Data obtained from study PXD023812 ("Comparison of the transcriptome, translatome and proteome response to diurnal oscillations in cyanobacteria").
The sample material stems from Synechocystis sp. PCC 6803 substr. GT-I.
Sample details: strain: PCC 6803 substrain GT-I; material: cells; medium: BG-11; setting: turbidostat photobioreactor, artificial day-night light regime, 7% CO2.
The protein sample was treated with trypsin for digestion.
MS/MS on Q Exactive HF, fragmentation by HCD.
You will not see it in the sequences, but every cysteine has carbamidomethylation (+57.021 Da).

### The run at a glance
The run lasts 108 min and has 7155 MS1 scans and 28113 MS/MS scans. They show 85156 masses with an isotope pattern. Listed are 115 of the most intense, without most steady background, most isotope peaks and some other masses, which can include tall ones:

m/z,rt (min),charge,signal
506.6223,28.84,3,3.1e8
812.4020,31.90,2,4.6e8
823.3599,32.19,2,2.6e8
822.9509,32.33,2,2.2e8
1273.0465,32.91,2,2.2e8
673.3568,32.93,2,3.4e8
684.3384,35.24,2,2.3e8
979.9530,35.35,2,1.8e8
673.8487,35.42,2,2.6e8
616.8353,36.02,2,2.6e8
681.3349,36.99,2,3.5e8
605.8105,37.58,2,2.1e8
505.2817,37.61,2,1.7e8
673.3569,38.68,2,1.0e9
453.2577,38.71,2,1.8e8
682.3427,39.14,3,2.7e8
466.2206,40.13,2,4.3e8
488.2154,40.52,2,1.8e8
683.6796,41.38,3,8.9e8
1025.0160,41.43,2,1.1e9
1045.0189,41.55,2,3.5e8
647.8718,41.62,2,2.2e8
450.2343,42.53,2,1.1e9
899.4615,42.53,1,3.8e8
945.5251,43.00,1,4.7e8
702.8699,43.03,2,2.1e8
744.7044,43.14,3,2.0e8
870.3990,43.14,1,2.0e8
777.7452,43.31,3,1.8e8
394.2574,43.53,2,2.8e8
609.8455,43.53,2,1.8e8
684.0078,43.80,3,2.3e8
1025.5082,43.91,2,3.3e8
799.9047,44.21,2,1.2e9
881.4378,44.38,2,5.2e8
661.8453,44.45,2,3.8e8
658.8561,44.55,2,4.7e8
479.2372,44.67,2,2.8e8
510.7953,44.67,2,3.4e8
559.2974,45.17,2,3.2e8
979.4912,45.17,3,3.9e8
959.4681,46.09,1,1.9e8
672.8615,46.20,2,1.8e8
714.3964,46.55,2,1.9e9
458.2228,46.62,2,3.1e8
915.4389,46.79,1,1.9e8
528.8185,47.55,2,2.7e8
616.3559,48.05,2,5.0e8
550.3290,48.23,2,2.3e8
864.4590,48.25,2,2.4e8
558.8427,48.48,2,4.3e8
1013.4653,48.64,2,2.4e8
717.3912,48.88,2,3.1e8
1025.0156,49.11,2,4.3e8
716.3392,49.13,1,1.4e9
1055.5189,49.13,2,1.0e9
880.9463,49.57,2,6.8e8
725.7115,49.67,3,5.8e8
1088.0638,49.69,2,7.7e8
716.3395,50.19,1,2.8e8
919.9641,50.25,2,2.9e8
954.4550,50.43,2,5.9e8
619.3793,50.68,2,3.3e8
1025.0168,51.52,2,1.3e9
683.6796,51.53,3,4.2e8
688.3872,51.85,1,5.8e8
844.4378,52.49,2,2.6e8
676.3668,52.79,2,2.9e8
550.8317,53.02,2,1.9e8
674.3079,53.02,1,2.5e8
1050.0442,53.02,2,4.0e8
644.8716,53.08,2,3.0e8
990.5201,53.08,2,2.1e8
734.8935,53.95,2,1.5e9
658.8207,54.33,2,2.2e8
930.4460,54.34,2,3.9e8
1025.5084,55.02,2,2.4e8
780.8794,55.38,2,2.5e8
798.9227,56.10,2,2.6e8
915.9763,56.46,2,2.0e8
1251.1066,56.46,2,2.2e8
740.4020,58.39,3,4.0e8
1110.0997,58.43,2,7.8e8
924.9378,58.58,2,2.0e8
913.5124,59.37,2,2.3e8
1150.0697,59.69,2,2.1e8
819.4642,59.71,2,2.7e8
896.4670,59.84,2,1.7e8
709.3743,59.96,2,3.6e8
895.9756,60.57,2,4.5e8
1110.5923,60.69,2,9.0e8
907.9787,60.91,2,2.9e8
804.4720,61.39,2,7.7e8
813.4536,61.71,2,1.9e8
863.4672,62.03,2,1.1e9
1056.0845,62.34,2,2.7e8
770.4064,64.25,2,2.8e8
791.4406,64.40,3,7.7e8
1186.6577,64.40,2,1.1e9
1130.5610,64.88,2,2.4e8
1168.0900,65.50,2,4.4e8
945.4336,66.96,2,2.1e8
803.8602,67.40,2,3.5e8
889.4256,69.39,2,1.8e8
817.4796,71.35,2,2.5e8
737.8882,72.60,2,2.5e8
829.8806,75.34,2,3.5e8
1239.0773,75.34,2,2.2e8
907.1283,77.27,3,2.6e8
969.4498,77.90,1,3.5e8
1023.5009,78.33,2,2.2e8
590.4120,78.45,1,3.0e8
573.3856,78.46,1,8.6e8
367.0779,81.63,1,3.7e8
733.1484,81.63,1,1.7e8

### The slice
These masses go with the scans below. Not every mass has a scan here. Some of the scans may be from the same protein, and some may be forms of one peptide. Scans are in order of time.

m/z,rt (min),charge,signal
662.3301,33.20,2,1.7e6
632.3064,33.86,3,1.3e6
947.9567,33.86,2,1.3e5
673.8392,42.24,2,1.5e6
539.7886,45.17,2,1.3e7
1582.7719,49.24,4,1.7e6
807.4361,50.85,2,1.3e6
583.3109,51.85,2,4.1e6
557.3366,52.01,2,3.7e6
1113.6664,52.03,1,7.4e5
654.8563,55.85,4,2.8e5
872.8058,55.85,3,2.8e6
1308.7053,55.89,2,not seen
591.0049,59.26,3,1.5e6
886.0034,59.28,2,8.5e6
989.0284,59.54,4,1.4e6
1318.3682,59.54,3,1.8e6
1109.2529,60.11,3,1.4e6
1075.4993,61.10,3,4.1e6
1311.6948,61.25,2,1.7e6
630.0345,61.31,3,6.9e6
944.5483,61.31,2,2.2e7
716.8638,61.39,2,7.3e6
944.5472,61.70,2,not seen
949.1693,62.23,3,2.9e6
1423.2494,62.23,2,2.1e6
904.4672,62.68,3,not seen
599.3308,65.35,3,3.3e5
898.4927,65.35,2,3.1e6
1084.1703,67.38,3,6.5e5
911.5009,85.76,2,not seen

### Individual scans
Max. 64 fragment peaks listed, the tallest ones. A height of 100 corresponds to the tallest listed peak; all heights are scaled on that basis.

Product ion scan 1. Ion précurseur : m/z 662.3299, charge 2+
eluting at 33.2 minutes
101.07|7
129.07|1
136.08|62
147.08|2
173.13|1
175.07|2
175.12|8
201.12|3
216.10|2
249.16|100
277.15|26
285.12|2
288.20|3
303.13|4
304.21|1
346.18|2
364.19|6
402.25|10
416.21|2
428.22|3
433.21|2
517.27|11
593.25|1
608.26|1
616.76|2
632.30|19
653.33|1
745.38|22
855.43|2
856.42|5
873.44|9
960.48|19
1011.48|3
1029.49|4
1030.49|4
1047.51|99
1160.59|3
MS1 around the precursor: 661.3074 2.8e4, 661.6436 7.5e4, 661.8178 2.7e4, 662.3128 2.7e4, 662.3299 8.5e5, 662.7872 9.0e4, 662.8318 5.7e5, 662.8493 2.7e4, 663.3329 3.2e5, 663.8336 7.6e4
Peak identities:
101.07  immonium Q
136.08  immonium Y
147.08  internal SS-CO
173.13  internal IS-CO
175.07  internal SS
175.12  y1
201.12  internal IS
216.10  internal SQ
249.16  a2
277.15  b2
285.12  internal SSQ-H2O
288.20  y2
303.13  internal SSQ
346.18  b3-H2O
364.19  b3
402.25  y3
416.21  internal ISSQ
428.22  y7-H2O^2
433.21  b4-H2O
517.27  y4
632.30  y5
653.33  p-H2O^2
745.38  y6
855.43  y7-H2O
856.42  y7-NH3
873.44  y7
960.48  y8
1029.49  y9-H2O
1030.49  y9-NH3
1047.51  y9
1160.59  y10
Match: YISSQLDDNIR
Estimated probability: 99%
Alternatives: none close

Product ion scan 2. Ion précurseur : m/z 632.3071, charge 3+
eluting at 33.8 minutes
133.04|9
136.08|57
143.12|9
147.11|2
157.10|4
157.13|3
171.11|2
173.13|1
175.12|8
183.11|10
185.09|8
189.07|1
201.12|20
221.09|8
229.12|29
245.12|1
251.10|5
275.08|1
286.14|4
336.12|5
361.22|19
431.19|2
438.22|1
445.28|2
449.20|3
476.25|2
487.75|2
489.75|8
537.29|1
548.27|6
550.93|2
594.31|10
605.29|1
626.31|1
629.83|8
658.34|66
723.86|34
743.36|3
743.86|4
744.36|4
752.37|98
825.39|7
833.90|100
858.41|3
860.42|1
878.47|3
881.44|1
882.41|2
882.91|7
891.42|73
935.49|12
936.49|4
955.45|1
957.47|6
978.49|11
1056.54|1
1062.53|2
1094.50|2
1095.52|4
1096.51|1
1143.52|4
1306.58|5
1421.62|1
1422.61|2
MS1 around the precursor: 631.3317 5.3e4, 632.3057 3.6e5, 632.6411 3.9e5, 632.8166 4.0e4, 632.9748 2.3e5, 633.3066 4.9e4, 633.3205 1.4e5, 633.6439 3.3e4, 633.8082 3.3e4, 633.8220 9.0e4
Peak identities:
136.08  immonium Y
175.12  y1
189.07  internal GM
201.12  a2
221.09  internal YG
229.12  b2
245.12  y2-NH3
336.12  internal DYG
361.22  y3
431.19  b4-H2O
438.22  y7^2
449.20  b4
476.25  y4
487.75  y8^2
537.29  y9^2
594.31  y10^2
605.29  y5
626.31  p-H2O^3
629.83  y11^2
658.34  y12^2
723.86  y13^2
743.86  y14-NH3^2
744.36  y6-NH3
752.37  y14^2
825.39  y15-NH3^2
833.90  y15^2
858.41  y7-NH3
882.41  y16-H2O^2
882.91  y16-NH3^2
891.42  y16^2
957.47  y8-NH3
1056.54  y9-NH3
Match: IDYGMGANVVNREDVSR
Estimated probability: 99%
Alternatives: none close

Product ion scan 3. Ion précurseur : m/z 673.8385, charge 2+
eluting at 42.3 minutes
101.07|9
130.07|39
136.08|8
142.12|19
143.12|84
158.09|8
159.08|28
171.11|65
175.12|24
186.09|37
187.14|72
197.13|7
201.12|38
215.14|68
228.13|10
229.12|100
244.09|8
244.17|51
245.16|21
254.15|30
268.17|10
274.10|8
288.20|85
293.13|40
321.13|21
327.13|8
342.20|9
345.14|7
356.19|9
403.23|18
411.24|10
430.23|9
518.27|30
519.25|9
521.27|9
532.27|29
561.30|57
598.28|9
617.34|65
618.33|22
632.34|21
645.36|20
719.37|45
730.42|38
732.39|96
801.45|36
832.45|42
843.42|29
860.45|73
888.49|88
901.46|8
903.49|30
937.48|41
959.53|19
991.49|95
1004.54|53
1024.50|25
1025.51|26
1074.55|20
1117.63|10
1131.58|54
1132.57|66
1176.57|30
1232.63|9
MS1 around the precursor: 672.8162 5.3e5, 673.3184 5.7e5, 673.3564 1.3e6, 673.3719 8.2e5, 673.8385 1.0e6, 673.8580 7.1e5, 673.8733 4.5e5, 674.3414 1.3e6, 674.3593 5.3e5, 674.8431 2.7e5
Peak identities:
101.07  immonium Q
143.12  a2
158.09  y1-NH3
171.11  b2
175.12  y1
228.13  b3
288.20  y2
356.19  b4
403.23  y3
532.27  y4
645.36  y5
732.39  y6
843.42  y7-NH3
860.45  y7
991.49  y8
1176.57  y10
Match: GLGQMQSIEDLR
Estimated probability: 99%
Alternatives: none close
Probable second peptide in the scan: VEITAISAPGYPK/2 at m/z 673.37, with b2 229.12, y2 244.17, b3 342.20, y5 561.30, y6 632.34, y7 719.37, y8 832.45, y9 903.49, y10 1004.54, y11 1117.63

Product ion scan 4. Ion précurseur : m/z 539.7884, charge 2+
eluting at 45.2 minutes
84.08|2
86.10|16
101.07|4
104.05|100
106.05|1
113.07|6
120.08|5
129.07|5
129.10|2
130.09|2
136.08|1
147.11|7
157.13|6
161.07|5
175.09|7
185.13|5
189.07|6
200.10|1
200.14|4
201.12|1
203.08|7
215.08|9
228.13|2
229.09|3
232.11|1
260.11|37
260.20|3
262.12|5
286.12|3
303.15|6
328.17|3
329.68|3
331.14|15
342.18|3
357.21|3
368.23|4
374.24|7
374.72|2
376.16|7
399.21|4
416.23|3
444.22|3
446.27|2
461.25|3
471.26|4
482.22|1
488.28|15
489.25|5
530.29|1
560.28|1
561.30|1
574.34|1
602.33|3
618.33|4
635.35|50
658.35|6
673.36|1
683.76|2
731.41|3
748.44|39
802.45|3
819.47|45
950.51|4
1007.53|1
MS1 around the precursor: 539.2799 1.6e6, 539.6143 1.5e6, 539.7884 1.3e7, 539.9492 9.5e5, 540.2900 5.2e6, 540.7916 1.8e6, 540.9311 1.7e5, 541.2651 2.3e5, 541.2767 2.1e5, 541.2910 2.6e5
Peak identities:
84.08  immonium K-NH3
86.10  immonium L/I
101.07  a2
104.05  immonium M
120.08  immonium F
129.07  b2
129.10  y1-H2O
130.09  y1-NH3
147.11  y1
157.13  internal AL-CO
161.07  internal GM-CO
175.09  internal MA-CO
185.13  internal AL
189.07  internal GM
200.14  internal NL-CO
203.08  internal MA
228.13  internal NL
229.09  internal NN
232.11  a3
260.11  b3
260.20  y2
262.12  internal FN
303.15  a4
331.14  b4
342.18  internal NNL
357.21  y3-NH3
374.24  y3
374.72  y6^2
376.16  internal FNN
416.23  a5
444.22  b5
471.26  y4-NH3
488.28  y4
489.25  internal LFNN
618.33  y5-NH3
635.35  y5
731.41  y6-NH3
748.44  y6
802.45  y7-NH3
819.47  y7
950.51  y8
1007.53  y9
Match: AGMALFNNLK
Estimated probability: 99%
Alternatives: none close

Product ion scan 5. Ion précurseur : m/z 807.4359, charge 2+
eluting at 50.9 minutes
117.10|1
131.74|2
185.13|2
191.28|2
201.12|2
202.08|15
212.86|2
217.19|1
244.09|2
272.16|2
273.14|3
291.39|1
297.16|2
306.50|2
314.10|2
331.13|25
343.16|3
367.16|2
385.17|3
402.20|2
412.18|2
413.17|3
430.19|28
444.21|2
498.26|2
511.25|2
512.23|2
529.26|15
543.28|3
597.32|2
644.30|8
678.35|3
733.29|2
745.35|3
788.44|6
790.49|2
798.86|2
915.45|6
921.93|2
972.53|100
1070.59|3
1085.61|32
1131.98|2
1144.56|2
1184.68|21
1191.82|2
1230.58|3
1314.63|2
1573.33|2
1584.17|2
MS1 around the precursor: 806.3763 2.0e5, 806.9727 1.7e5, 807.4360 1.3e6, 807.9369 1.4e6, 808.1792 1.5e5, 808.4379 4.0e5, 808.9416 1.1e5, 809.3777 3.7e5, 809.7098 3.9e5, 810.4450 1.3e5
Peak identities:
202.08  b2
244.09  internal NE
314.10  b3-NH3
331.13  b3
343.16  internal NEV
402.20  a4
412.18  b4-H2O
413.17  b4-NH3
430.19  b4
511.25  b5-H2O
512.23  b5-NH3
529.26  b5
788.44  y7
972.53  y9
1085.61  y10
1184.68  y11
Match: SNEVVLPSPIFAGQR
Estimated probability: 90%
Alternatives: none close

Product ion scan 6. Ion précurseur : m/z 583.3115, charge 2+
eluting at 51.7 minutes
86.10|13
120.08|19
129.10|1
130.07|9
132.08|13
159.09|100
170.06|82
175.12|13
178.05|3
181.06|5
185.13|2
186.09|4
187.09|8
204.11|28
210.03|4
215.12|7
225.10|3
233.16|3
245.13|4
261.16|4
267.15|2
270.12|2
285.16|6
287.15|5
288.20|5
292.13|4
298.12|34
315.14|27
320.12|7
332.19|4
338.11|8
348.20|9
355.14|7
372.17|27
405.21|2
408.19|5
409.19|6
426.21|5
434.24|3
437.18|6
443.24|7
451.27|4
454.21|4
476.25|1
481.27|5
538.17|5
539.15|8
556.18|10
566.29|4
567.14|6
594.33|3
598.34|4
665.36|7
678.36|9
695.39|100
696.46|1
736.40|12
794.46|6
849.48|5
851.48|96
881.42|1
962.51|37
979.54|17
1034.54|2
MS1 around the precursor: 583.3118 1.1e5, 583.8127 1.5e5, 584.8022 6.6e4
Peak identities:
86.10  immonium L/I
120.08  immonium F
159.09  immonium W
175.12  y1
186.09  internal QG
245.13  internal PF
285.16  internal QGV
287.15  a2
288.20  y2
298.12  b2-NH3
315.14  b2
348.20  y5^2
355.14  b3-NH3
372.17  b3
408.19  internal PFY
434.24  y3-NH3
451.27  y3
454.21  b4-NH3
598.34  y4
678.36  y5-NH3
695.39  y5
794.46  y6
851.48  y7
962.51  y8-NH3
979.54  y8
Match: WQGVPFYLR
Estimated probability: 99%
Alternatives: none close

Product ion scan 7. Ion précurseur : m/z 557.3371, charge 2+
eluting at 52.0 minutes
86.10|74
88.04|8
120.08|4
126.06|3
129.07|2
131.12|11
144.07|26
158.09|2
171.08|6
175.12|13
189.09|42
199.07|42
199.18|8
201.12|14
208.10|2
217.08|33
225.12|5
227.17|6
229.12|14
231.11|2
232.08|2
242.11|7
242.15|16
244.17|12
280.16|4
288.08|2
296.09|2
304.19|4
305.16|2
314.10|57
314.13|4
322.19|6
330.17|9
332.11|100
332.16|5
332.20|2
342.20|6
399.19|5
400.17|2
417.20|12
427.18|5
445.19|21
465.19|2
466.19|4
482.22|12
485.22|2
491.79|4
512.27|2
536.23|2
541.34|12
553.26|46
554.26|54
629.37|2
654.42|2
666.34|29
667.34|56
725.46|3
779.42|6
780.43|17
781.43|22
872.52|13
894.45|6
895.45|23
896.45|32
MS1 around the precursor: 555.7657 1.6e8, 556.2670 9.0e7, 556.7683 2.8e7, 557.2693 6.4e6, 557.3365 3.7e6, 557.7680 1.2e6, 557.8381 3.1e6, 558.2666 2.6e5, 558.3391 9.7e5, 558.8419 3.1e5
Peak identities:
86.10  immonium L/I
120.08  immonium F
225.12  b2-NH3
242.15  b2
244.17  y2
491.79  y9-H2O^2
541.34  y5
654.42  y6
725.46  y7
872.52  y8
Match: IQFALPSIPK
Estimated probability: 98%
Alternatives: none close
Probable second peptide in the scan: DTDLLACFR/2 at m/z 555.77, with y1 175.12, b2 217.08, y2 322.19, b3 332.11, b4 445.19, y3 482.22, y4 553.26, y5 666.34, y6 779.42, y7 894.45

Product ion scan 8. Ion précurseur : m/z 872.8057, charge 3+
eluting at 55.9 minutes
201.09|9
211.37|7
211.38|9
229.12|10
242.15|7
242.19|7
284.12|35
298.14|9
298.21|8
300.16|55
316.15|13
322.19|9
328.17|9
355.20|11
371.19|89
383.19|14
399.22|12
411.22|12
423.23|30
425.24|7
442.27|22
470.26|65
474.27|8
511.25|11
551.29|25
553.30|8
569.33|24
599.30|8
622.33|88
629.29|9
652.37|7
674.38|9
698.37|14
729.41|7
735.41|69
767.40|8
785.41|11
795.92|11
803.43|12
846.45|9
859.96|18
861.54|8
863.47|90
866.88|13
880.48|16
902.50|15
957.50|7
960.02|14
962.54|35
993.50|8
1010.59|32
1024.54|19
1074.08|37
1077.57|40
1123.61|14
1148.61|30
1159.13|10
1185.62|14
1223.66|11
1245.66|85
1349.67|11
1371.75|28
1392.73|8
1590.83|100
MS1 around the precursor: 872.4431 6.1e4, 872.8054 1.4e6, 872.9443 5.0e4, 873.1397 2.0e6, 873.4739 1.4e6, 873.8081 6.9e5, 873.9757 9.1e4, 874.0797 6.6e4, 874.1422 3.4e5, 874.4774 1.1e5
Peak identities:
201.09  internal EA
229.12  internal VE
242.15  internal QI
242.19  internal LK
284.12  internal PAD
298.14  internal VES-H2O
300.16  b3
316.15  internal VES
322.19  y2
371.19  b4
383.19  internal PADV
399.22  internal VEAV
423.23  y3
442.27  a5
470.26  b5
474.27  internal KPTF
511.25  internal PADVQ
551.29  y4
569.33  b6
622.33  y5
629.29  internal PTFPAD
698.37  b7
735.41  y6
767.40  b8-H2O
785.41  b8
795.92  y14^2
846.45  y7-NH3
859.96  y15^2
863.47  y7
880.48  b9-H2O
960.02  y17^2
962.54  y8
1024.54  y18^2
1074.08  y19^2
1077.57  y9
1148.61  y10
1159.13  y21^2
1223.66  y22^2
1245.66  y11
1371.75  b13
1392.73  y12
1590.83  y14
Match: AVEAVVESLKPTFPADVQIAQTFR
Estimated probability: 99%
Alternatives: none close

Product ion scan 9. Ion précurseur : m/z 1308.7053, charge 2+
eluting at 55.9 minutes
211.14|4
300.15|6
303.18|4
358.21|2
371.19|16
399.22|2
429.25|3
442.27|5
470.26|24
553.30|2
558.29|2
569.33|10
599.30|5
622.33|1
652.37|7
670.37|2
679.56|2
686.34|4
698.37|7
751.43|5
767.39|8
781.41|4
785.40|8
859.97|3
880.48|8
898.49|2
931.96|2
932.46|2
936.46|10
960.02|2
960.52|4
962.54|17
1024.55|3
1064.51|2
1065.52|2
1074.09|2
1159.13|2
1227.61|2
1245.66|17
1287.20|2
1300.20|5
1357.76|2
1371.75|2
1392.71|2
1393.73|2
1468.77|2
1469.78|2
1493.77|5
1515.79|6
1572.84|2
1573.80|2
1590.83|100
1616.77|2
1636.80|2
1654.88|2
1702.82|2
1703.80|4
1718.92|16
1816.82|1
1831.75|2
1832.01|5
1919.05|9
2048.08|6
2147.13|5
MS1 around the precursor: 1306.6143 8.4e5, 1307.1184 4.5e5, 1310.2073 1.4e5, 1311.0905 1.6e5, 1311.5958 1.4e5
Same neutral mass as scan 8, at another charge and at about the same time. The peaks in common include scan 8's y8, y11, y14, y15^2, y17^2, y18^2, y19^2 and y21^2.
Peak identities:
300.15  b3
371.19  b4
399.22  internal VEAV
442.27  a5
470.26  b5
569.33  b6
622.33  y5
670.37  a7
698.37  b7
767.39  b8-H2O
785.40  b8
859.97  y15^2
880.48  b9-H2O
898.49  b9
960.02  y17^2
962.54  y8
1024.55  y18^2
1074.09  y19^2
1159.13  y21^2
1245.66  y11
1300.20  p-NH3^2
1371.75  b13
1493.77  y13
1573.80  y14-NH3
1590.83  y14
1654.88  b16
1718.92  y15
1832.01  y16
1919.05  y17
2048.08  y18
2147.13  y19
Match: AVEAVVESLKPTFPADVQIAQTFR
Estimated probability: 99%
Alternatives: none close

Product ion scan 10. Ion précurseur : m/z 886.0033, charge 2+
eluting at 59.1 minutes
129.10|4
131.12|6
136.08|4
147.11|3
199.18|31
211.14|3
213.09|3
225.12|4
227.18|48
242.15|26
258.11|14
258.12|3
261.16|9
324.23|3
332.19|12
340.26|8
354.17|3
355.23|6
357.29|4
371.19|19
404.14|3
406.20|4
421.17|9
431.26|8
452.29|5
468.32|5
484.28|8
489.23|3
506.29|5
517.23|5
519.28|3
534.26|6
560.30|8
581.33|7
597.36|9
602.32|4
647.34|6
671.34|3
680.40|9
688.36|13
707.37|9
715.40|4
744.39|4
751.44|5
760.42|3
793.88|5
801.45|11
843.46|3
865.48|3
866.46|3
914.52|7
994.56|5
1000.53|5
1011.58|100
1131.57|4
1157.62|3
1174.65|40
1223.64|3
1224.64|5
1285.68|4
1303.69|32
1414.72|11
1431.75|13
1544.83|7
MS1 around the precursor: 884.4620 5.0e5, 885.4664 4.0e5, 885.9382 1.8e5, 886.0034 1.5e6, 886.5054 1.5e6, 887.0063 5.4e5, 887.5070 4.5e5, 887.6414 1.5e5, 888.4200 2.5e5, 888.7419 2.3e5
Peak identities:
129.10  y1-H2O
136.08  immonium Y
147.11  y1
199.18  a2
211.14  internal PL
227.18  b2
242.15  internal LQ
258.11  internal QE
261.16  y2
324.23  internal PLL
332.19  y3
340.26  b3
355.23  internal LLQ
371.19  internal LQE
421.17  internal QEY
431.26  y4
452.29  internal PLLQ
468.32  b4
484.28  internal LLQE
506.29  y9^2
534.26  internal LQEY
560.30  y5
581.33  internal PLLQE
597.36  b5
671.34  y6-NH3
680.40  internal PLLQEV
688.36  y6
707.37  y12-H2O^2
760.42  b6
801.45  y7
914.52  y8
994.56  y9-NH3
1011.58  y9
1157.62  y10-NH3
1174.65  y10
1285.68  y11-H2O
1303.69  y11
1414.72  y12-NH3
1431.75  y12
1544.83  y13
Match: LLLQEYPLLQEVANK
Estimated probability: 99%
Alternatives: none close

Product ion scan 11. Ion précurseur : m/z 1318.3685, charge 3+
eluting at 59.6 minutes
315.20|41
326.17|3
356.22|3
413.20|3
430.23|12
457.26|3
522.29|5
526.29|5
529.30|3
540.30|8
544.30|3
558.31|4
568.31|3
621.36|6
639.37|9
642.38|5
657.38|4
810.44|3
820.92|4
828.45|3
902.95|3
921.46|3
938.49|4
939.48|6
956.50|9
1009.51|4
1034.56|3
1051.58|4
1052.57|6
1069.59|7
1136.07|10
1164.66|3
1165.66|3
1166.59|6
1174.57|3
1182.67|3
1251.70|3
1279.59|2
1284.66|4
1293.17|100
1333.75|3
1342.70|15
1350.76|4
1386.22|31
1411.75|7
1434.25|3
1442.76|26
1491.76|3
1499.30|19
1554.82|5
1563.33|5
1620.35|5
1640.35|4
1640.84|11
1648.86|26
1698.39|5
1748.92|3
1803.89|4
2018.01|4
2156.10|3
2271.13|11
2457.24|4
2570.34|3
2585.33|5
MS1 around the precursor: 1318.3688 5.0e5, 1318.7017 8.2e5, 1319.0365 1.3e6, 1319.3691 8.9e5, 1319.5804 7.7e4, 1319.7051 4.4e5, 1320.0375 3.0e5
Peak identities:
315.20  y3
356.22  b3
413.20  y4-NH3
430.23  y4
457.26  b4
529.30  y5
540.30  b5-H2O
558.31  b5
568.31  internal PGVSQV
639.37  b6-H2O
642.38  y6
657.38  b6
810.44  b8-H2O
820.92  y15^2
828.45  b8
938.49  b9-H2O
939.48  b9-NH3
956.50  b9
1009.51  y18^2
1051.58  b10-H2O
1052.57  b10-NH3
1069.59  b10
1164.66  b11-H2O
1165.66  b11-H2O M+1
1166.59  y21^2
1182.67  b11
1251.70  b12-H2O
1284.66  y24-NH3^2
1293.17  y24^2
1342.70  y25^2
1350.76  b13-H2O
1386.22  y26^2
1411.75  y12
1434.25  y27-NH3^2
1442.76  y27^2
1499.30  y28^2
1554.82  y29-NH3^2
1563.33  y29^2
1620.35  y30^2
1640.35  y31-NH3^2
1648.86  y31^2
1698.39  y32^2
1748.92  y33^2
1803.89  y16
2018.01  y18
2585.33  y24
Match: LLETTVGNQLLSVPGVSQVTLYGGDERQEQVLVDPAK
Estimated probability: 99%
Alternatives: none close

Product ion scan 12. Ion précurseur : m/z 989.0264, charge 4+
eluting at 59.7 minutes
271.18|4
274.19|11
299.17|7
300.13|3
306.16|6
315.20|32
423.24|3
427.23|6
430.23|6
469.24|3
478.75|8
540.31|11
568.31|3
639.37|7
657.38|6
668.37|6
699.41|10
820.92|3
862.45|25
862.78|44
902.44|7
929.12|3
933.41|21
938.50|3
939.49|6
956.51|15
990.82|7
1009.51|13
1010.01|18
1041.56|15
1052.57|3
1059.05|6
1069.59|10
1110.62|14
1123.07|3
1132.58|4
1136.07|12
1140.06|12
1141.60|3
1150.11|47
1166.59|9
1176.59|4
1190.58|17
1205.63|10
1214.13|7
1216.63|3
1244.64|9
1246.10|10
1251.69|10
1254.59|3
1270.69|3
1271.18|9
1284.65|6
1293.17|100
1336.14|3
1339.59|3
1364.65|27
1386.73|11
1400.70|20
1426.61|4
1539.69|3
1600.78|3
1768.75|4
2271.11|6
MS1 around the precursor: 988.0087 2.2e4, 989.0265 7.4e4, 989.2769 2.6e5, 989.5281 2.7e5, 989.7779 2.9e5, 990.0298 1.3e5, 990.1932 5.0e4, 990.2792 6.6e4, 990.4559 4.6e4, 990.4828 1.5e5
The same neutral mass as scan 11, in a different charge state and at about the same time. Shared peaks include that scan's b9, b10, y3, y4, y15^2, y18^2, y21^2 and y24^2.
Peak identities:
300.13  internal GNQ
315.20  y3
430.23  y4
469.24  internal PGVSQ
540.31  b5-H2O
568.31  internal PGVSQV
639.37  b6-H2O
657.38  b6
820.92  y15^2
862.45  y24^3
862.78  y24^3 M+1
902.44  y16^2
938.50  b9-H2O
956.51  b9
1009.51  y18^2
1010.01  y18^2 M+1
1052.57  b10-NH3
1059.05  y19^2
1069.59  b10
1123.07  y20^2
1166.59  y21^2
1244.64  y23^2
1251.69  b12-H2O
1284.65  y24-NH3^2
1293.17  y24^2
Match: LLETTVGNQLLSVPGVSQVTLYGGDERQEQVLVDPAK
Estimated probability: 90%
Alternatives: none close

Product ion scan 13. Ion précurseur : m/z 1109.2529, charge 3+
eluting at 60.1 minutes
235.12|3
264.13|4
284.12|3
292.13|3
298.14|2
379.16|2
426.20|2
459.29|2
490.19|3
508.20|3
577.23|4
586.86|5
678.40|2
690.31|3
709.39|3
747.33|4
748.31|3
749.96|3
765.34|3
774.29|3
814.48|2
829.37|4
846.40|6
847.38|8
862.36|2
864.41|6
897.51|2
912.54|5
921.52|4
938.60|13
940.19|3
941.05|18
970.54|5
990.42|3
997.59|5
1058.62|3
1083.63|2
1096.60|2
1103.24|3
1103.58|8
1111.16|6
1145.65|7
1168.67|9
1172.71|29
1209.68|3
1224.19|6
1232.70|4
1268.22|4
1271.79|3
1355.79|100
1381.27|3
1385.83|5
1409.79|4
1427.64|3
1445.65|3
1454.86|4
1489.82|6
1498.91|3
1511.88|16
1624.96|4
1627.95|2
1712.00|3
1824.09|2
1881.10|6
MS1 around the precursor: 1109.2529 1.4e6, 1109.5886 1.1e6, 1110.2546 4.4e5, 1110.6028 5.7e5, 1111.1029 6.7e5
Peak identities:
235.12  internal PH
264.13  a2
284.12  internal EGP
292.13  b2
298.14  internal PEA
379.16  b3
426.20  internal PEAQ
490.19  b4-H2O
508.20  b4
586.86  y10^2
749.96  y13^2
774.29  b7-NH3
814.48  y14^2
862.36  b8
912.54  y16^2
938.60  y8
941.05  y17^2
990.42  b9
997.59  y18^2
1103.24  p-H2O^3
1103.58  p-NH3^3
1111.16  y21^2
1168.67  y22^2
1172.71  y10
1224.19  y23-NH3^2
1232.70  y23^2
1268.22  y24^2
1271.79  y11
1381.27  y26^2
1385.83  y12
1409.79  y27^2
1427.64  b14-H2O
1445.65  b14
1498.91  y13
1627.95  y14
1881.10  y17
Match: QYSEGPEAQN(deam)GGLIGPVELNVPHPQIVQLLK
Estimated probability: 99%
Alternatives: none close

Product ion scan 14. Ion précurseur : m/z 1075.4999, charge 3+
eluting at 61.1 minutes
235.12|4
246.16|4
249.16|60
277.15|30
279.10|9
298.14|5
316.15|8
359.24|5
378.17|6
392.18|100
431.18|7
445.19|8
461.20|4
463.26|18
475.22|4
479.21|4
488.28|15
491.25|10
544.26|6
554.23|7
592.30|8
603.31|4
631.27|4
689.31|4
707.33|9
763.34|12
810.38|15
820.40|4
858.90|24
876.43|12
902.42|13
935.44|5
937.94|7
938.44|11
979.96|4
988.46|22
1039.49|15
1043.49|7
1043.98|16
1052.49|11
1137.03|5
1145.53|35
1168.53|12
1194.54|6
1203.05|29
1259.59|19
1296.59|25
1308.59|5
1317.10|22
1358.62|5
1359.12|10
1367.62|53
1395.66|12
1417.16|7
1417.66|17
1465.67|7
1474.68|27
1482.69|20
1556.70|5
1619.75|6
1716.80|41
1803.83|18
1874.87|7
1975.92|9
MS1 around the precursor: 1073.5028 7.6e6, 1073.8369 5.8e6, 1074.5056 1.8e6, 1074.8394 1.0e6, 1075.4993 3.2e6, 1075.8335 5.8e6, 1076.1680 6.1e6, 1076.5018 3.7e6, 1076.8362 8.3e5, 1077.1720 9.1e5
Peak identities:
235.12  internal PH
246.16  y2
249.16  a2
277.15  b2
279.10  internal YD
298.14  internal DVT-H2O
316.15  internal DVT
359.24  y3
378.17  internal YDV
392.18  b3
431.18  internal DVTD
445.19  internal TDLD
463.26  a4
479.21  internal YDVT
488.28  y4
491.25  b4
592.30  b5
603.31  y5
689.31  b6-H2O
707.33  b6
763.34  y6
810.38  y13^2
820.40  b7
858.90  y14^2
876.43  y7
902.42  y15^2
935.44  b8
937.94  y16^2
938.44  y16^2 M+1
979.96  y17-NH3^2
988.46  y17^2
1039.49  y8
1043.49  y18-H2O^2
1043.98  y18-NH3^2
1052.49  y18^2
1137.03  y19-NH3^2
1145.53  y19^2
1168.53  y9
1194.54  y20-NH3^2
1203.05  y20^2
1259.59  y21^2
1296.59  y10
1308.59  y22-NH3^2
1317.10  y22^2
1358.62  y23-H2O^2
1359.12  y23-NH3^2
1367.62  y23^2
1395.66  y11
1417.16  y24^2
1417.66  y24^2 M+1
1465.67  y12-NH3
1474.68  y25^2
1482.69  y12
1619.75  y13
1716.80  y14
1803.83  y15
1874.87  y16
1975.92  y17
Match: LYDVTDLDWQTASPHSVQEYLCDELAR
Estimated probability: 99%
Alternatives: none close

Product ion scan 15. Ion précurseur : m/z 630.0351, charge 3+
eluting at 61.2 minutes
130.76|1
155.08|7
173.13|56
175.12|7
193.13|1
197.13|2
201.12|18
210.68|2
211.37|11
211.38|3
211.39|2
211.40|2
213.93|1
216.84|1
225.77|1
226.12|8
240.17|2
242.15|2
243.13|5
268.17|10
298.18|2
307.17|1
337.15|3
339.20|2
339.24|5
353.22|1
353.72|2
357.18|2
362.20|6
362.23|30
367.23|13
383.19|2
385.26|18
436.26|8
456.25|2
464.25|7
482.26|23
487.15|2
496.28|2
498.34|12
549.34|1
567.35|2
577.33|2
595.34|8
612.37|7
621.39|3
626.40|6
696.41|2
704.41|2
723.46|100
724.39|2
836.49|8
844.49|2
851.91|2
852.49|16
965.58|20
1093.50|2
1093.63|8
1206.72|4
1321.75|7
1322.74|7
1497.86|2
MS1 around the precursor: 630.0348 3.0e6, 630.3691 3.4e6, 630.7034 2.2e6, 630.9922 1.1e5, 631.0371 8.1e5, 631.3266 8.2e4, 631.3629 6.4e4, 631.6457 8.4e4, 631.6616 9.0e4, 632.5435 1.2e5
Peak identities:
155.08  internal PG
173.13  a2
175.12  y1
193.13  y3^2
197.13  internal VP
201.12  b2
226.12  internal PQ
242.15  internal LQ
243.13  internal LE
268.17  internal PGI
298.18  b3
339.20  internal PQL
353.72  y6-NH3^2
357.18  internal DLQ
362.23  y6^2
367.23  internal VPGI
385.26  y3
436.26  internal PQLP
482.26  internal PGIVD
498.34  y4
549.34  b6-H2O
567.35  b6
595.34  y10-NH3^2
626.40  y5
723.46  y6
844.49  y15^2
852.49  y7
965.58  y8
1093.63  y9
1206.72  y10
1321.75  y11
1322.74  y11 M+1
Match: TVPGIVDLQLEPQLPIR
Estimated probability: 99%
Alternatives: none close

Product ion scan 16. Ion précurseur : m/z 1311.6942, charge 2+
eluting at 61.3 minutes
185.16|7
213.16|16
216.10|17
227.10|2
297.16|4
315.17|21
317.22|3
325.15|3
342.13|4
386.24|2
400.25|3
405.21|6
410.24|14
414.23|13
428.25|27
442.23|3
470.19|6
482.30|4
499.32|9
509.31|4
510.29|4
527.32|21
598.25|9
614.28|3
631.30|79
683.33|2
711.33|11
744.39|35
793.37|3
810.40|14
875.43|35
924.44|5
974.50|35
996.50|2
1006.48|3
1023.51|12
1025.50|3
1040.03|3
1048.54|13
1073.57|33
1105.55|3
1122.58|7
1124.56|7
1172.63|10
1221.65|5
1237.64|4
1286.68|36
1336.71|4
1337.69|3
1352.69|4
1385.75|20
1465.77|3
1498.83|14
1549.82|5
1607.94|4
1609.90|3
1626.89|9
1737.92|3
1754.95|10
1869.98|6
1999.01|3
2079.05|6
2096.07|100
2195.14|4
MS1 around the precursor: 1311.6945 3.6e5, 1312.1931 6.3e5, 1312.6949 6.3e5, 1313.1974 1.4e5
Peak identities:
185.16  a2
213.16  b2
216.10  internal SQ
227.10  internal PE
297.16  internal VSQ-H2O
315.17  internal VSQ
342.13  internal PED
400.25  a4
405.21  y3
410.24  b4-H2O
414.23  internal VSQV
428.25  b4
470.19  internal PEDQ
499.32  a5
509.31  b5-H2O
510.29  b5-NH3
527.32  b5
598.25  internal PEDQQ
614.28  y5-NH3
631.30  y5
711.33  internal PEDQQL
744.39  y6
875.43  y7
974.50  y8
996.50  b9
1040.03  y18-NH3^2
1048.54  y18^2
1073.57  y9
1124.56  b10
1172.63  y10
1237.64  b11
1286.68  y11
1336.71  b12
1385.75  y12
1498.83  y13
1549.82  b14
1626.89  y14
1737.92  y15-NH3
1754.95  y15
1869.98  y16
1999.01  y17
2079.05  y18-NH3
2096.07  y18
2195.14  y19
Match: IVSQVPEDQQLVNVVVMLPETER
Estimated probability: 99%
Alternatives: none close

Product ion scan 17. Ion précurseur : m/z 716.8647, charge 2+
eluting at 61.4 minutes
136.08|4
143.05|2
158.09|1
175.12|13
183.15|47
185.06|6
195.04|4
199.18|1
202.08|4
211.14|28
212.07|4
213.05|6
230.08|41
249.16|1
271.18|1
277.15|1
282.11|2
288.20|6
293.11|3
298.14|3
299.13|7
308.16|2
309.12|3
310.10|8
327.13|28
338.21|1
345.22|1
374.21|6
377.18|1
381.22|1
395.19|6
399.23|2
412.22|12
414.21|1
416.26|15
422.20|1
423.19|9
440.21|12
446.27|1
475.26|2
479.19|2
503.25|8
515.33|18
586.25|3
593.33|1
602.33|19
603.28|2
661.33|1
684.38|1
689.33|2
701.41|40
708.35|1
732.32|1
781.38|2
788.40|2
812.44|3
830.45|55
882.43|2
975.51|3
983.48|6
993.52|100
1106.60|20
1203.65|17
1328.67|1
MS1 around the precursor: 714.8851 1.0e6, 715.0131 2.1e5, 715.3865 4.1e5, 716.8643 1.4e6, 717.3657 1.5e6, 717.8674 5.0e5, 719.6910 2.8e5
Peak identities:
136.08  immonium Y
158.09  y1-NH3
175.12  y1
183.15  internal PL-CO
202.08  a2
211.14  internal PL
212.07  b2-H2O
213.05  b2-NH3
230.08  b2
249.16  internal LY-CO
271.18  y2-NH3
277.15  internal LY
288.20  y2
293.11  internal YE
299.13  a3
309.12  b3-H2O
310.10  b3-NH3
327.13  b3
374.21  internal PLY
399.23  y3-NH3
412.22  a4
414.21  internal WVQ
416.26  y3
422.20  b4-H2O
423.19  b4-NH3
440.21  b4
479.19  internal YEW
503.25  internal PLYE
515.33  y4
586.25  b5-NH3
593.33  y9-H2O^2
602.33  y9^2
603.28  b5
684.38  y5-NH3
689.33  internal PLYEW
701.41  y5
708.35  p-NH3^2
732.32  b6
788.40  internal PLYEWV
812.44  y6-H2O
830.45  y6
975.51  y7-H2O
993.52  y7
1106.60  y8
1203.65  y9
Match: DNPLYEWVQIR
Estimated probability: 99%
Alternatives: none close

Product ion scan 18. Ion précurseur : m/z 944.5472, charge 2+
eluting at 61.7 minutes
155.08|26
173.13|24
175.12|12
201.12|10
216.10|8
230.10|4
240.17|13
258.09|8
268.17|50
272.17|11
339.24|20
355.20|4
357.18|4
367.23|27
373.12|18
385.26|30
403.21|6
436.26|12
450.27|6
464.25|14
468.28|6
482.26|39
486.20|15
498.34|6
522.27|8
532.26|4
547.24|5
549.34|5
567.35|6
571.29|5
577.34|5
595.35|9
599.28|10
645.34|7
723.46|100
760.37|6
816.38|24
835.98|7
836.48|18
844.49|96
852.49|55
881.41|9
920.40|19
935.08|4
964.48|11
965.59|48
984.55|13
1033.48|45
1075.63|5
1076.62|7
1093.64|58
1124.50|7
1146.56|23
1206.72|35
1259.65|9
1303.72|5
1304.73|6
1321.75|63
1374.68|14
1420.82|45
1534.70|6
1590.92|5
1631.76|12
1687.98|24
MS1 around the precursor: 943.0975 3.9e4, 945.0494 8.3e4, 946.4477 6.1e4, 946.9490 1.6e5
The same neutral mass as scan 15, in a different charge state and at about the same time. The peaks in common include that scan's y4, y6, y7, y8, y9, y10, y11 and y15^2.
Peak identities:
155.08  internal PG
173.13  a2
175.12  y1
201.12  b2
268.17  internal PGI
355.20  b4
357.18  internal DLQ
367.23  internal VPGI
385.26  y3
436.26  internal PQLP
450.27  b5-H2O
468.28  b5
482.26  internal PGIVD
498.34  y4
549.34  b6-H2O
567.35  b6
595.35  y10-NH3^2
723.46  y6
835.98  y15-NH3^2
844.49  y15^2
852.49  y7
965.59  y8
1075.63  y9-H2O
1076.62  y9-NH3
1093.64  y9
1206.72  y10
1304.73  y11-NH3
1321.75  y11
1420.82  y12
1590.92  y14
1687.98  y15
Match: TVPGIVDLQLEPQLPIR
Estimated probability: 99%
Alternatives: none close
Probable second peptide in the scan: SGLPCDLILCDIEMPR/2 at m/z 944.95, with y2 272.17, y3 403.21, y4 532.26, y5 645.34, y6 760.37, y7 920.40, y8 1033.48, y9 1146.56, y10 1259.65, y11 1374.68, y12 1534.70, y13 1631.76

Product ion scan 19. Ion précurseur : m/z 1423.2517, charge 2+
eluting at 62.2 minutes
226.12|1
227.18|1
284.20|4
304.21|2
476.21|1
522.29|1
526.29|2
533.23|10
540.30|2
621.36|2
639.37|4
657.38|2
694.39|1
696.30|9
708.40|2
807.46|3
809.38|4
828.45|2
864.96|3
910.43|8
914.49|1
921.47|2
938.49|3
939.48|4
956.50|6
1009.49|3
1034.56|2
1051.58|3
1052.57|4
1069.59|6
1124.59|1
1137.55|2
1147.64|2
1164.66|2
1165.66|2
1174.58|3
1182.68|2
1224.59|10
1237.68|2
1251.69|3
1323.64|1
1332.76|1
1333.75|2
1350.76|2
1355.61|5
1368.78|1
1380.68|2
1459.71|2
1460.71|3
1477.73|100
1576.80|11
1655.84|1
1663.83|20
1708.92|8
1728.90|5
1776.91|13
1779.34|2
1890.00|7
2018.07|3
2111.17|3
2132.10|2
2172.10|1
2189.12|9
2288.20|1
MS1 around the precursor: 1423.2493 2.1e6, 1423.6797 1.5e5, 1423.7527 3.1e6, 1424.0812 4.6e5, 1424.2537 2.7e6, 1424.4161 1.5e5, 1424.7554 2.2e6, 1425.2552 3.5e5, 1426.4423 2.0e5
Compared with scan 12, this peptide measures about 1107.59 Da lighter. The peaks in common include scan 12's b6, b9 and b10.
Peak identities:
227.18  b2
476.21  y4
533.23  y5
540.30  b5-H2O
639.37  b6-H2O
657.38  b6
696.30  y6
809.38  y7
828.45  b8
910.43  y8
938.49  b9-H2O
939.48  b9-NH3
956.50  b9
1009.49  y9
1051.58  b10-H2O
1052.57  b10-NH3
1069.59  b10
1137.55  y10
1164.66  b11-H2O
1165.66  b11-NH3
1182.68  b11
1224.59  y11
1251.69  b12-H2O
1323.64  y12
1350.76  b13-H2O
1368.78  b13
1380.68  y13
1459.71  y14-H2O
1460.71  y14-NH3
1477.73  y14
1576.80  y15
1663.83  y16
1776.91  y17
1890.00  y18
2018.07  y19
2132.10  y20
2172.10  y21-NH3
2189.12  y21
2288.20  y22
Match: LLETTVGNQLLSVPGVSQVTLYGGDER
Estimated probability: 99%
Alternatives: none close

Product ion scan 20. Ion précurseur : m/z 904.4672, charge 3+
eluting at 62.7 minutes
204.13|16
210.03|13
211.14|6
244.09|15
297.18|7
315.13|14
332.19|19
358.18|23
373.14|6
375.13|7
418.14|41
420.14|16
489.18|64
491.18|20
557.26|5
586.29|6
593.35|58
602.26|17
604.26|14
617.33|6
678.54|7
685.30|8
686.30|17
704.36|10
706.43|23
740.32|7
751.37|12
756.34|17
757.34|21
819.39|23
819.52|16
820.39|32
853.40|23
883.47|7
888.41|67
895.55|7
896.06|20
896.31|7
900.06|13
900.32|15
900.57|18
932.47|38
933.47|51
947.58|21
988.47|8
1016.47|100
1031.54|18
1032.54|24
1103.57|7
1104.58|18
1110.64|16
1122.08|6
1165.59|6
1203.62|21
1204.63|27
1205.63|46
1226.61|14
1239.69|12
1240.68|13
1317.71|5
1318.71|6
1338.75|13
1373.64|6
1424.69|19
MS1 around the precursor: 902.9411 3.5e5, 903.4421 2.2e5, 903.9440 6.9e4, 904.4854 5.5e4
Peak identities:
297.18  y5^2
358.18  internal PLM(ox)
557.26  b9^2
586.29  internal PLM(ox)VE
593.35  y5
706.43  y6
740.32  b6
819.52  y7
853.40  b7
947.58  y8
988.47  a8
1016.47  b8
1110.64  y9
1226.61  b10
1239.69  y10
1338.75  y11
1373.64  b11
Match: (pyro)-QVREDELYPLM(ox)VEYQLLPHLAR
Estimated probability: 99%
Alternatives: none close

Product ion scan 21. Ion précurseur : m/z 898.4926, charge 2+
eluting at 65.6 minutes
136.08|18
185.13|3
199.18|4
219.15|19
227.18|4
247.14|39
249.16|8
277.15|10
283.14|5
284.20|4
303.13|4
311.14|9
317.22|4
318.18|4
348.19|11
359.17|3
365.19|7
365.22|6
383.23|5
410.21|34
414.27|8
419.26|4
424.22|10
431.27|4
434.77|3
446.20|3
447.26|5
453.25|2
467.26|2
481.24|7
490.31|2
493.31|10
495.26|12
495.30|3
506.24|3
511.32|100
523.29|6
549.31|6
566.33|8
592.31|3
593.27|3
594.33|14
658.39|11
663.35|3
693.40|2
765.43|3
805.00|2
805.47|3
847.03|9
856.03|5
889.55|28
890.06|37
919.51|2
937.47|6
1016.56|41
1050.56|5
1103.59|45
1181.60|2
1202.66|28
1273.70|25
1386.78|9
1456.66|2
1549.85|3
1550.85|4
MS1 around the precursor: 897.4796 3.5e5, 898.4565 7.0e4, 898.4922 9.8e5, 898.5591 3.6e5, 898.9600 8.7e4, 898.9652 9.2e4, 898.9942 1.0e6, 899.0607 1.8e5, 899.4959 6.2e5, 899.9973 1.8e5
Peak identities:
136.08  immonium Y
185.13  internal LA
219.15  a2
247.14  b2
249.16  internal YL-CO
277.15  internal YL
283.14  internal FY-CO
284.20  internal LAV
311.14  internal FY
317.22  y3
348.19  internal YLA
359.17  internal PNF
365.22  internal PPGI
410.21  b3
414.27  y4
424.22  internal FYL
446.20  internal SPNF
447.26  internal YLAV
495.26  internal FYLA
495.30  a4
506.24  internal PNFF
511.32  y5
523.29  b4
566.33  a5
594.33  b5
658.39  y6
693.40  b6
805.47  y7
919.51  y8
1016.56  y9
1103.59  y10
1202.66  y11
1273.70  y12
1386.78  y13
1549.85  y14
1550.85  y14 M+1
Match: VFYLAVSPNFFPPGIK
Estimated probability: 99%
Alternatives: none close

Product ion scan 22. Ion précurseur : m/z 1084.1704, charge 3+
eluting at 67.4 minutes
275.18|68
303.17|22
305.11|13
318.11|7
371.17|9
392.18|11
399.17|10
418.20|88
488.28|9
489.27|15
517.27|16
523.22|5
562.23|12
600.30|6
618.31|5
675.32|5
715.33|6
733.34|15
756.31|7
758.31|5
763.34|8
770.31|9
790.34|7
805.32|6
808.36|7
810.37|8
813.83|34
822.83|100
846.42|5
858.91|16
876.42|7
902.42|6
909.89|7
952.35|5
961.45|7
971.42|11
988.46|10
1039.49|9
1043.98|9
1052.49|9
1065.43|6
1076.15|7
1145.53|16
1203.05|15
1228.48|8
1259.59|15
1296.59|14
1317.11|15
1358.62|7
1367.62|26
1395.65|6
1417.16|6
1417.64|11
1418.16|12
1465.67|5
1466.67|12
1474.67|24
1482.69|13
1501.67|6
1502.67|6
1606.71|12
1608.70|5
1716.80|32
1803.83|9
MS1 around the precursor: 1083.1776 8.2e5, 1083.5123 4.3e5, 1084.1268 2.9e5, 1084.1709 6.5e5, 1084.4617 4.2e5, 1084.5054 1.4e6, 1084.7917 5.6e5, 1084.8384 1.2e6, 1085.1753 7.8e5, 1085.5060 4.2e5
Against scan 14, the neutral mass is about 26.01 Da heavier. The peaks in common include scan 14's y18^2, y19^2, y20^2, y21^2, y22^2, y23^2, y24^2 and y25^2. Moved by the same mass: scan 14's b2 to 303.17, b3 to 418.20, b4 to 517.27, b5 to 618.31, b6 to 733.34.
Peak identities:
275.18  a2
303.17  b2
418.20  b3
488.28  y4
489.27  a4
517.27  b4
600.30  b5-H2O
618.31  b5
715.33  b6-H2O
733.34  b6
763.34  y6
810.37  y13^2
846.42  b7
858.91  y14^2
876.42  y7
902.42  y15^2
961.45  b8
988.46  y17^2
1039.49  y8
1043.98  y18-NH3^2
1052.49  y18^2
1145.53  y19^2
1203.05  y20^2
1259.59  y21^2
1296.59  y10
1317.11  y22^2
1358.62  b11-H2O
1367.62  y23^2
1395.65  y11
1417.16  y24^2
1465.67  y12-NH3
1474.67  y25^2
1482.69  y12
1716.80  y14
1803.83  y15
Match: (+26)-LYDVTDLDWQTASPHSVQEYLCDELAR
Estimated probability: 85%
Alternatives: none close

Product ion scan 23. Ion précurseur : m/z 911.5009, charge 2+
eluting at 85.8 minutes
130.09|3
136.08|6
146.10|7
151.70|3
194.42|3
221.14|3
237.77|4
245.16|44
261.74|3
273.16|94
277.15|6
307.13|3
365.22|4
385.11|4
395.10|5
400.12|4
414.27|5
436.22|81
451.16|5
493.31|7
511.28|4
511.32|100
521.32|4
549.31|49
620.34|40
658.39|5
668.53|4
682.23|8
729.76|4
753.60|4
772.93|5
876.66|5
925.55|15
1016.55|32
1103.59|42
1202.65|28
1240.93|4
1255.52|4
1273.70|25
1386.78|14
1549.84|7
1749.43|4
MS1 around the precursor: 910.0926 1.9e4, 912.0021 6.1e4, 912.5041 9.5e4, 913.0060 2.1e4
Compared with scan 21, the neutral mass is about 26.02 Da heavier. The peaks in common include scan 21's y5, y6, y9, y10, y11, y12, y13 and y14. Shifted by that mass: that scan's b2 to 273.16, b3 to 436.22, b4 to 549.31, b5 to 620.34.
Peak identities:
130.09  y1-NH3
136.08  immonium Y
245.16  a2
273.16  b2
277.15  internal YL
365.22  internal PPGI
414.27  y4
436.22  b3
511.32  y5
549.31  b4
620.34  b5
658.39  y6
1016.55  y9
1103.59  y10
1202.65  y11
1273.70  y12
1386.78  y13
1549.84  y14
Match: (+26)-VFYLAVSPNFFPPGIK
Estimated probability: 90%
Alternatives: none close

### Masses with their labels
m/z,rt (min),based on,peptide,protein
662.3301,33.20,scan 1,YISSQLDDNIR,peptidylprolyl isomerase (Q55780)
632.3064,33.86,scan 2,IDYGMGANVVNREDVSR,Cation or drug efflux system protein (Q55935)
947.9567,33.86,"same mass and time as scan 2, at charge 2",IDYGMGANVVNREDVSR,Cation or drug efflux system protein (Q55935)
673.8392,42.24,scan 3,GLGQMQSIEDLR,Cation or drug efflux system protein (Q55935)
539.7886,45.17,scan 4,AGMALFNNLK,Cation or drug efflux system protein (Q55935)
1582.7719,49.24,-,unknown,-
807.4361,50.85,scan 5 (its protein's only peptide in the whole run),SNEVVLPSPIFAGQR,Slr0217 protein (Q55686) (rests on one peptide)
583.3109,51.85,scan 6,WQGVPFYLR,zwf
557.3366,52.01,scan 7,IQFALPSIPK,peptidylprolyl isomerase (Q55780)
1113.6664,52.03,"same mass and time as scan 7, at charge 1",IQFALPSIPK,peptidylprolyl isomerase (Q55780)
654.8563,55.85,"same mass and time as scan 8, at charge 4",AVEAVVESLKPTFPADVQIAQTFR,Cation or drug efflux system protein (Q55935)
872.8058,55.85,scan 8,AVEAVVESLKPTFPADVQIAQTFR,Cation or drug efflux system protein (Q55935)
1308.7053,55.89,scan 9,AVEAVVESLKPTFPADVQIAQTFR,Cation or drug efflux system protein (Q55935)
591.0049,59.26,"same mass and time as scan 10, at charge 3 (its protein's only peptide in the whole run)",LLLQEYPLLQEVANK,nhaS1 (rests on one peptide)
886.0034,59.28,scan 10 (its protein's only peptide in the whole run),LLLQEYPLLQEVANK,nhaS1 (rests on one peptide)
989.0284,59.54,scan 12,LLETTVGNQLLSVPGVSQVTLYGGDERQEQVLVDPAK,Cation or drug efflux system protein (Q55935)
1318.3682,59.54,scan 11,LLETTVGNQLLSVPGVSQVTLYGGDERQEQVLVDPAK,Cation or drug efflux system protein (Q55935)
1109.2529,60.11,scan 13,QYSEGPEAQN(deam)GGLIGPVELNVPHPQIVQLLK,peptidylprolyl isomerase (Q55780)
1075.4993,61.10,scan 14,LYDVTDLDWQTASPHSVQEYLCDELAR,Sll0185 protein (Q55770)
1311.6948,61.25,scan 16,IVSQVPEDQQLVNVVVMLPETER,Cation or drug efflux system protein (Q55935)
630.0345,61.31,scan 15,TVPGIVDLQLEPQLPIR,Cation or drug efflux system protein (Q55935)
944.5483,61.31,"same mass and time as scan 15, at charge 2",TVPGIVDLQLEPQLPIR,Cation or drug efflux system protein (Q55935)
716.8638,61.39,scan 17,DNPLYEWVQIR,Cation or drug efflux system protein (Q55935)
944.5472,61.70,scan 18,TVPGIVDLQLEPQLPIR,Cation or drug efflux system protein (Q55935)
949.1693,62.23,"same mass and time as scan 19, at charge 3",LLETTVGNQLLSVPGVSQVTLYGGDER,Cation or drug efflux system protein (Q55935)
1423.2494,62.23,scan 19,LLETTVGNQLLSVPGVSQVTLYGGDER,Cation or drug efflux system protein (Q55935)
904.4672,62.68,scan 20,(pyro)-QVREDELYPLM(ox)VEYQLLPHLAR,peptidylprolyl isomerase (Q55780)
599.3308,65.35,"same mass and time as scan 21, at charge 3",VFYLAVSPNFFPPGIK,zwf
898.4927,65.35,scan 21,VFYLAVSPNFFPPGIK,zwf
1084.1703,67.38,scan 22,(+26)-LYDVTDLDWQTASPHSVQEYLCDELAR,Sll0185 protein (Q55770)
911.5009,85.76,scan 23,(+26)-VFYLAVSPNFFPPGIK,zwf

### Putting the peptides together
- Scans 1, 7, 13 and 20: 4 peptides of peptidylprolyl isomerase (slr0208, Q55780). These scans cover residues 11-32, 152-182, 207-217 and 237-246 of its 259 residues.
- Scans 2, 3, 4, 8, 9, 11, 12, 15, 16, 17, 18 and 19: 9 peptides of Cation or drug efflux system protein (slr0794, Q55935). These scans cover residues 165-201, 239-250, 307-330, 587-607, 702-718, 751-773 and 800-816 of its 1054 residues.
- Scans 6, 21 and 23: 2 peptides of Glucose-6-phosphate 1-dehydrogenase (zwf, P73411). These scans cover residues 132-147 and 348-356 of its 509 residues.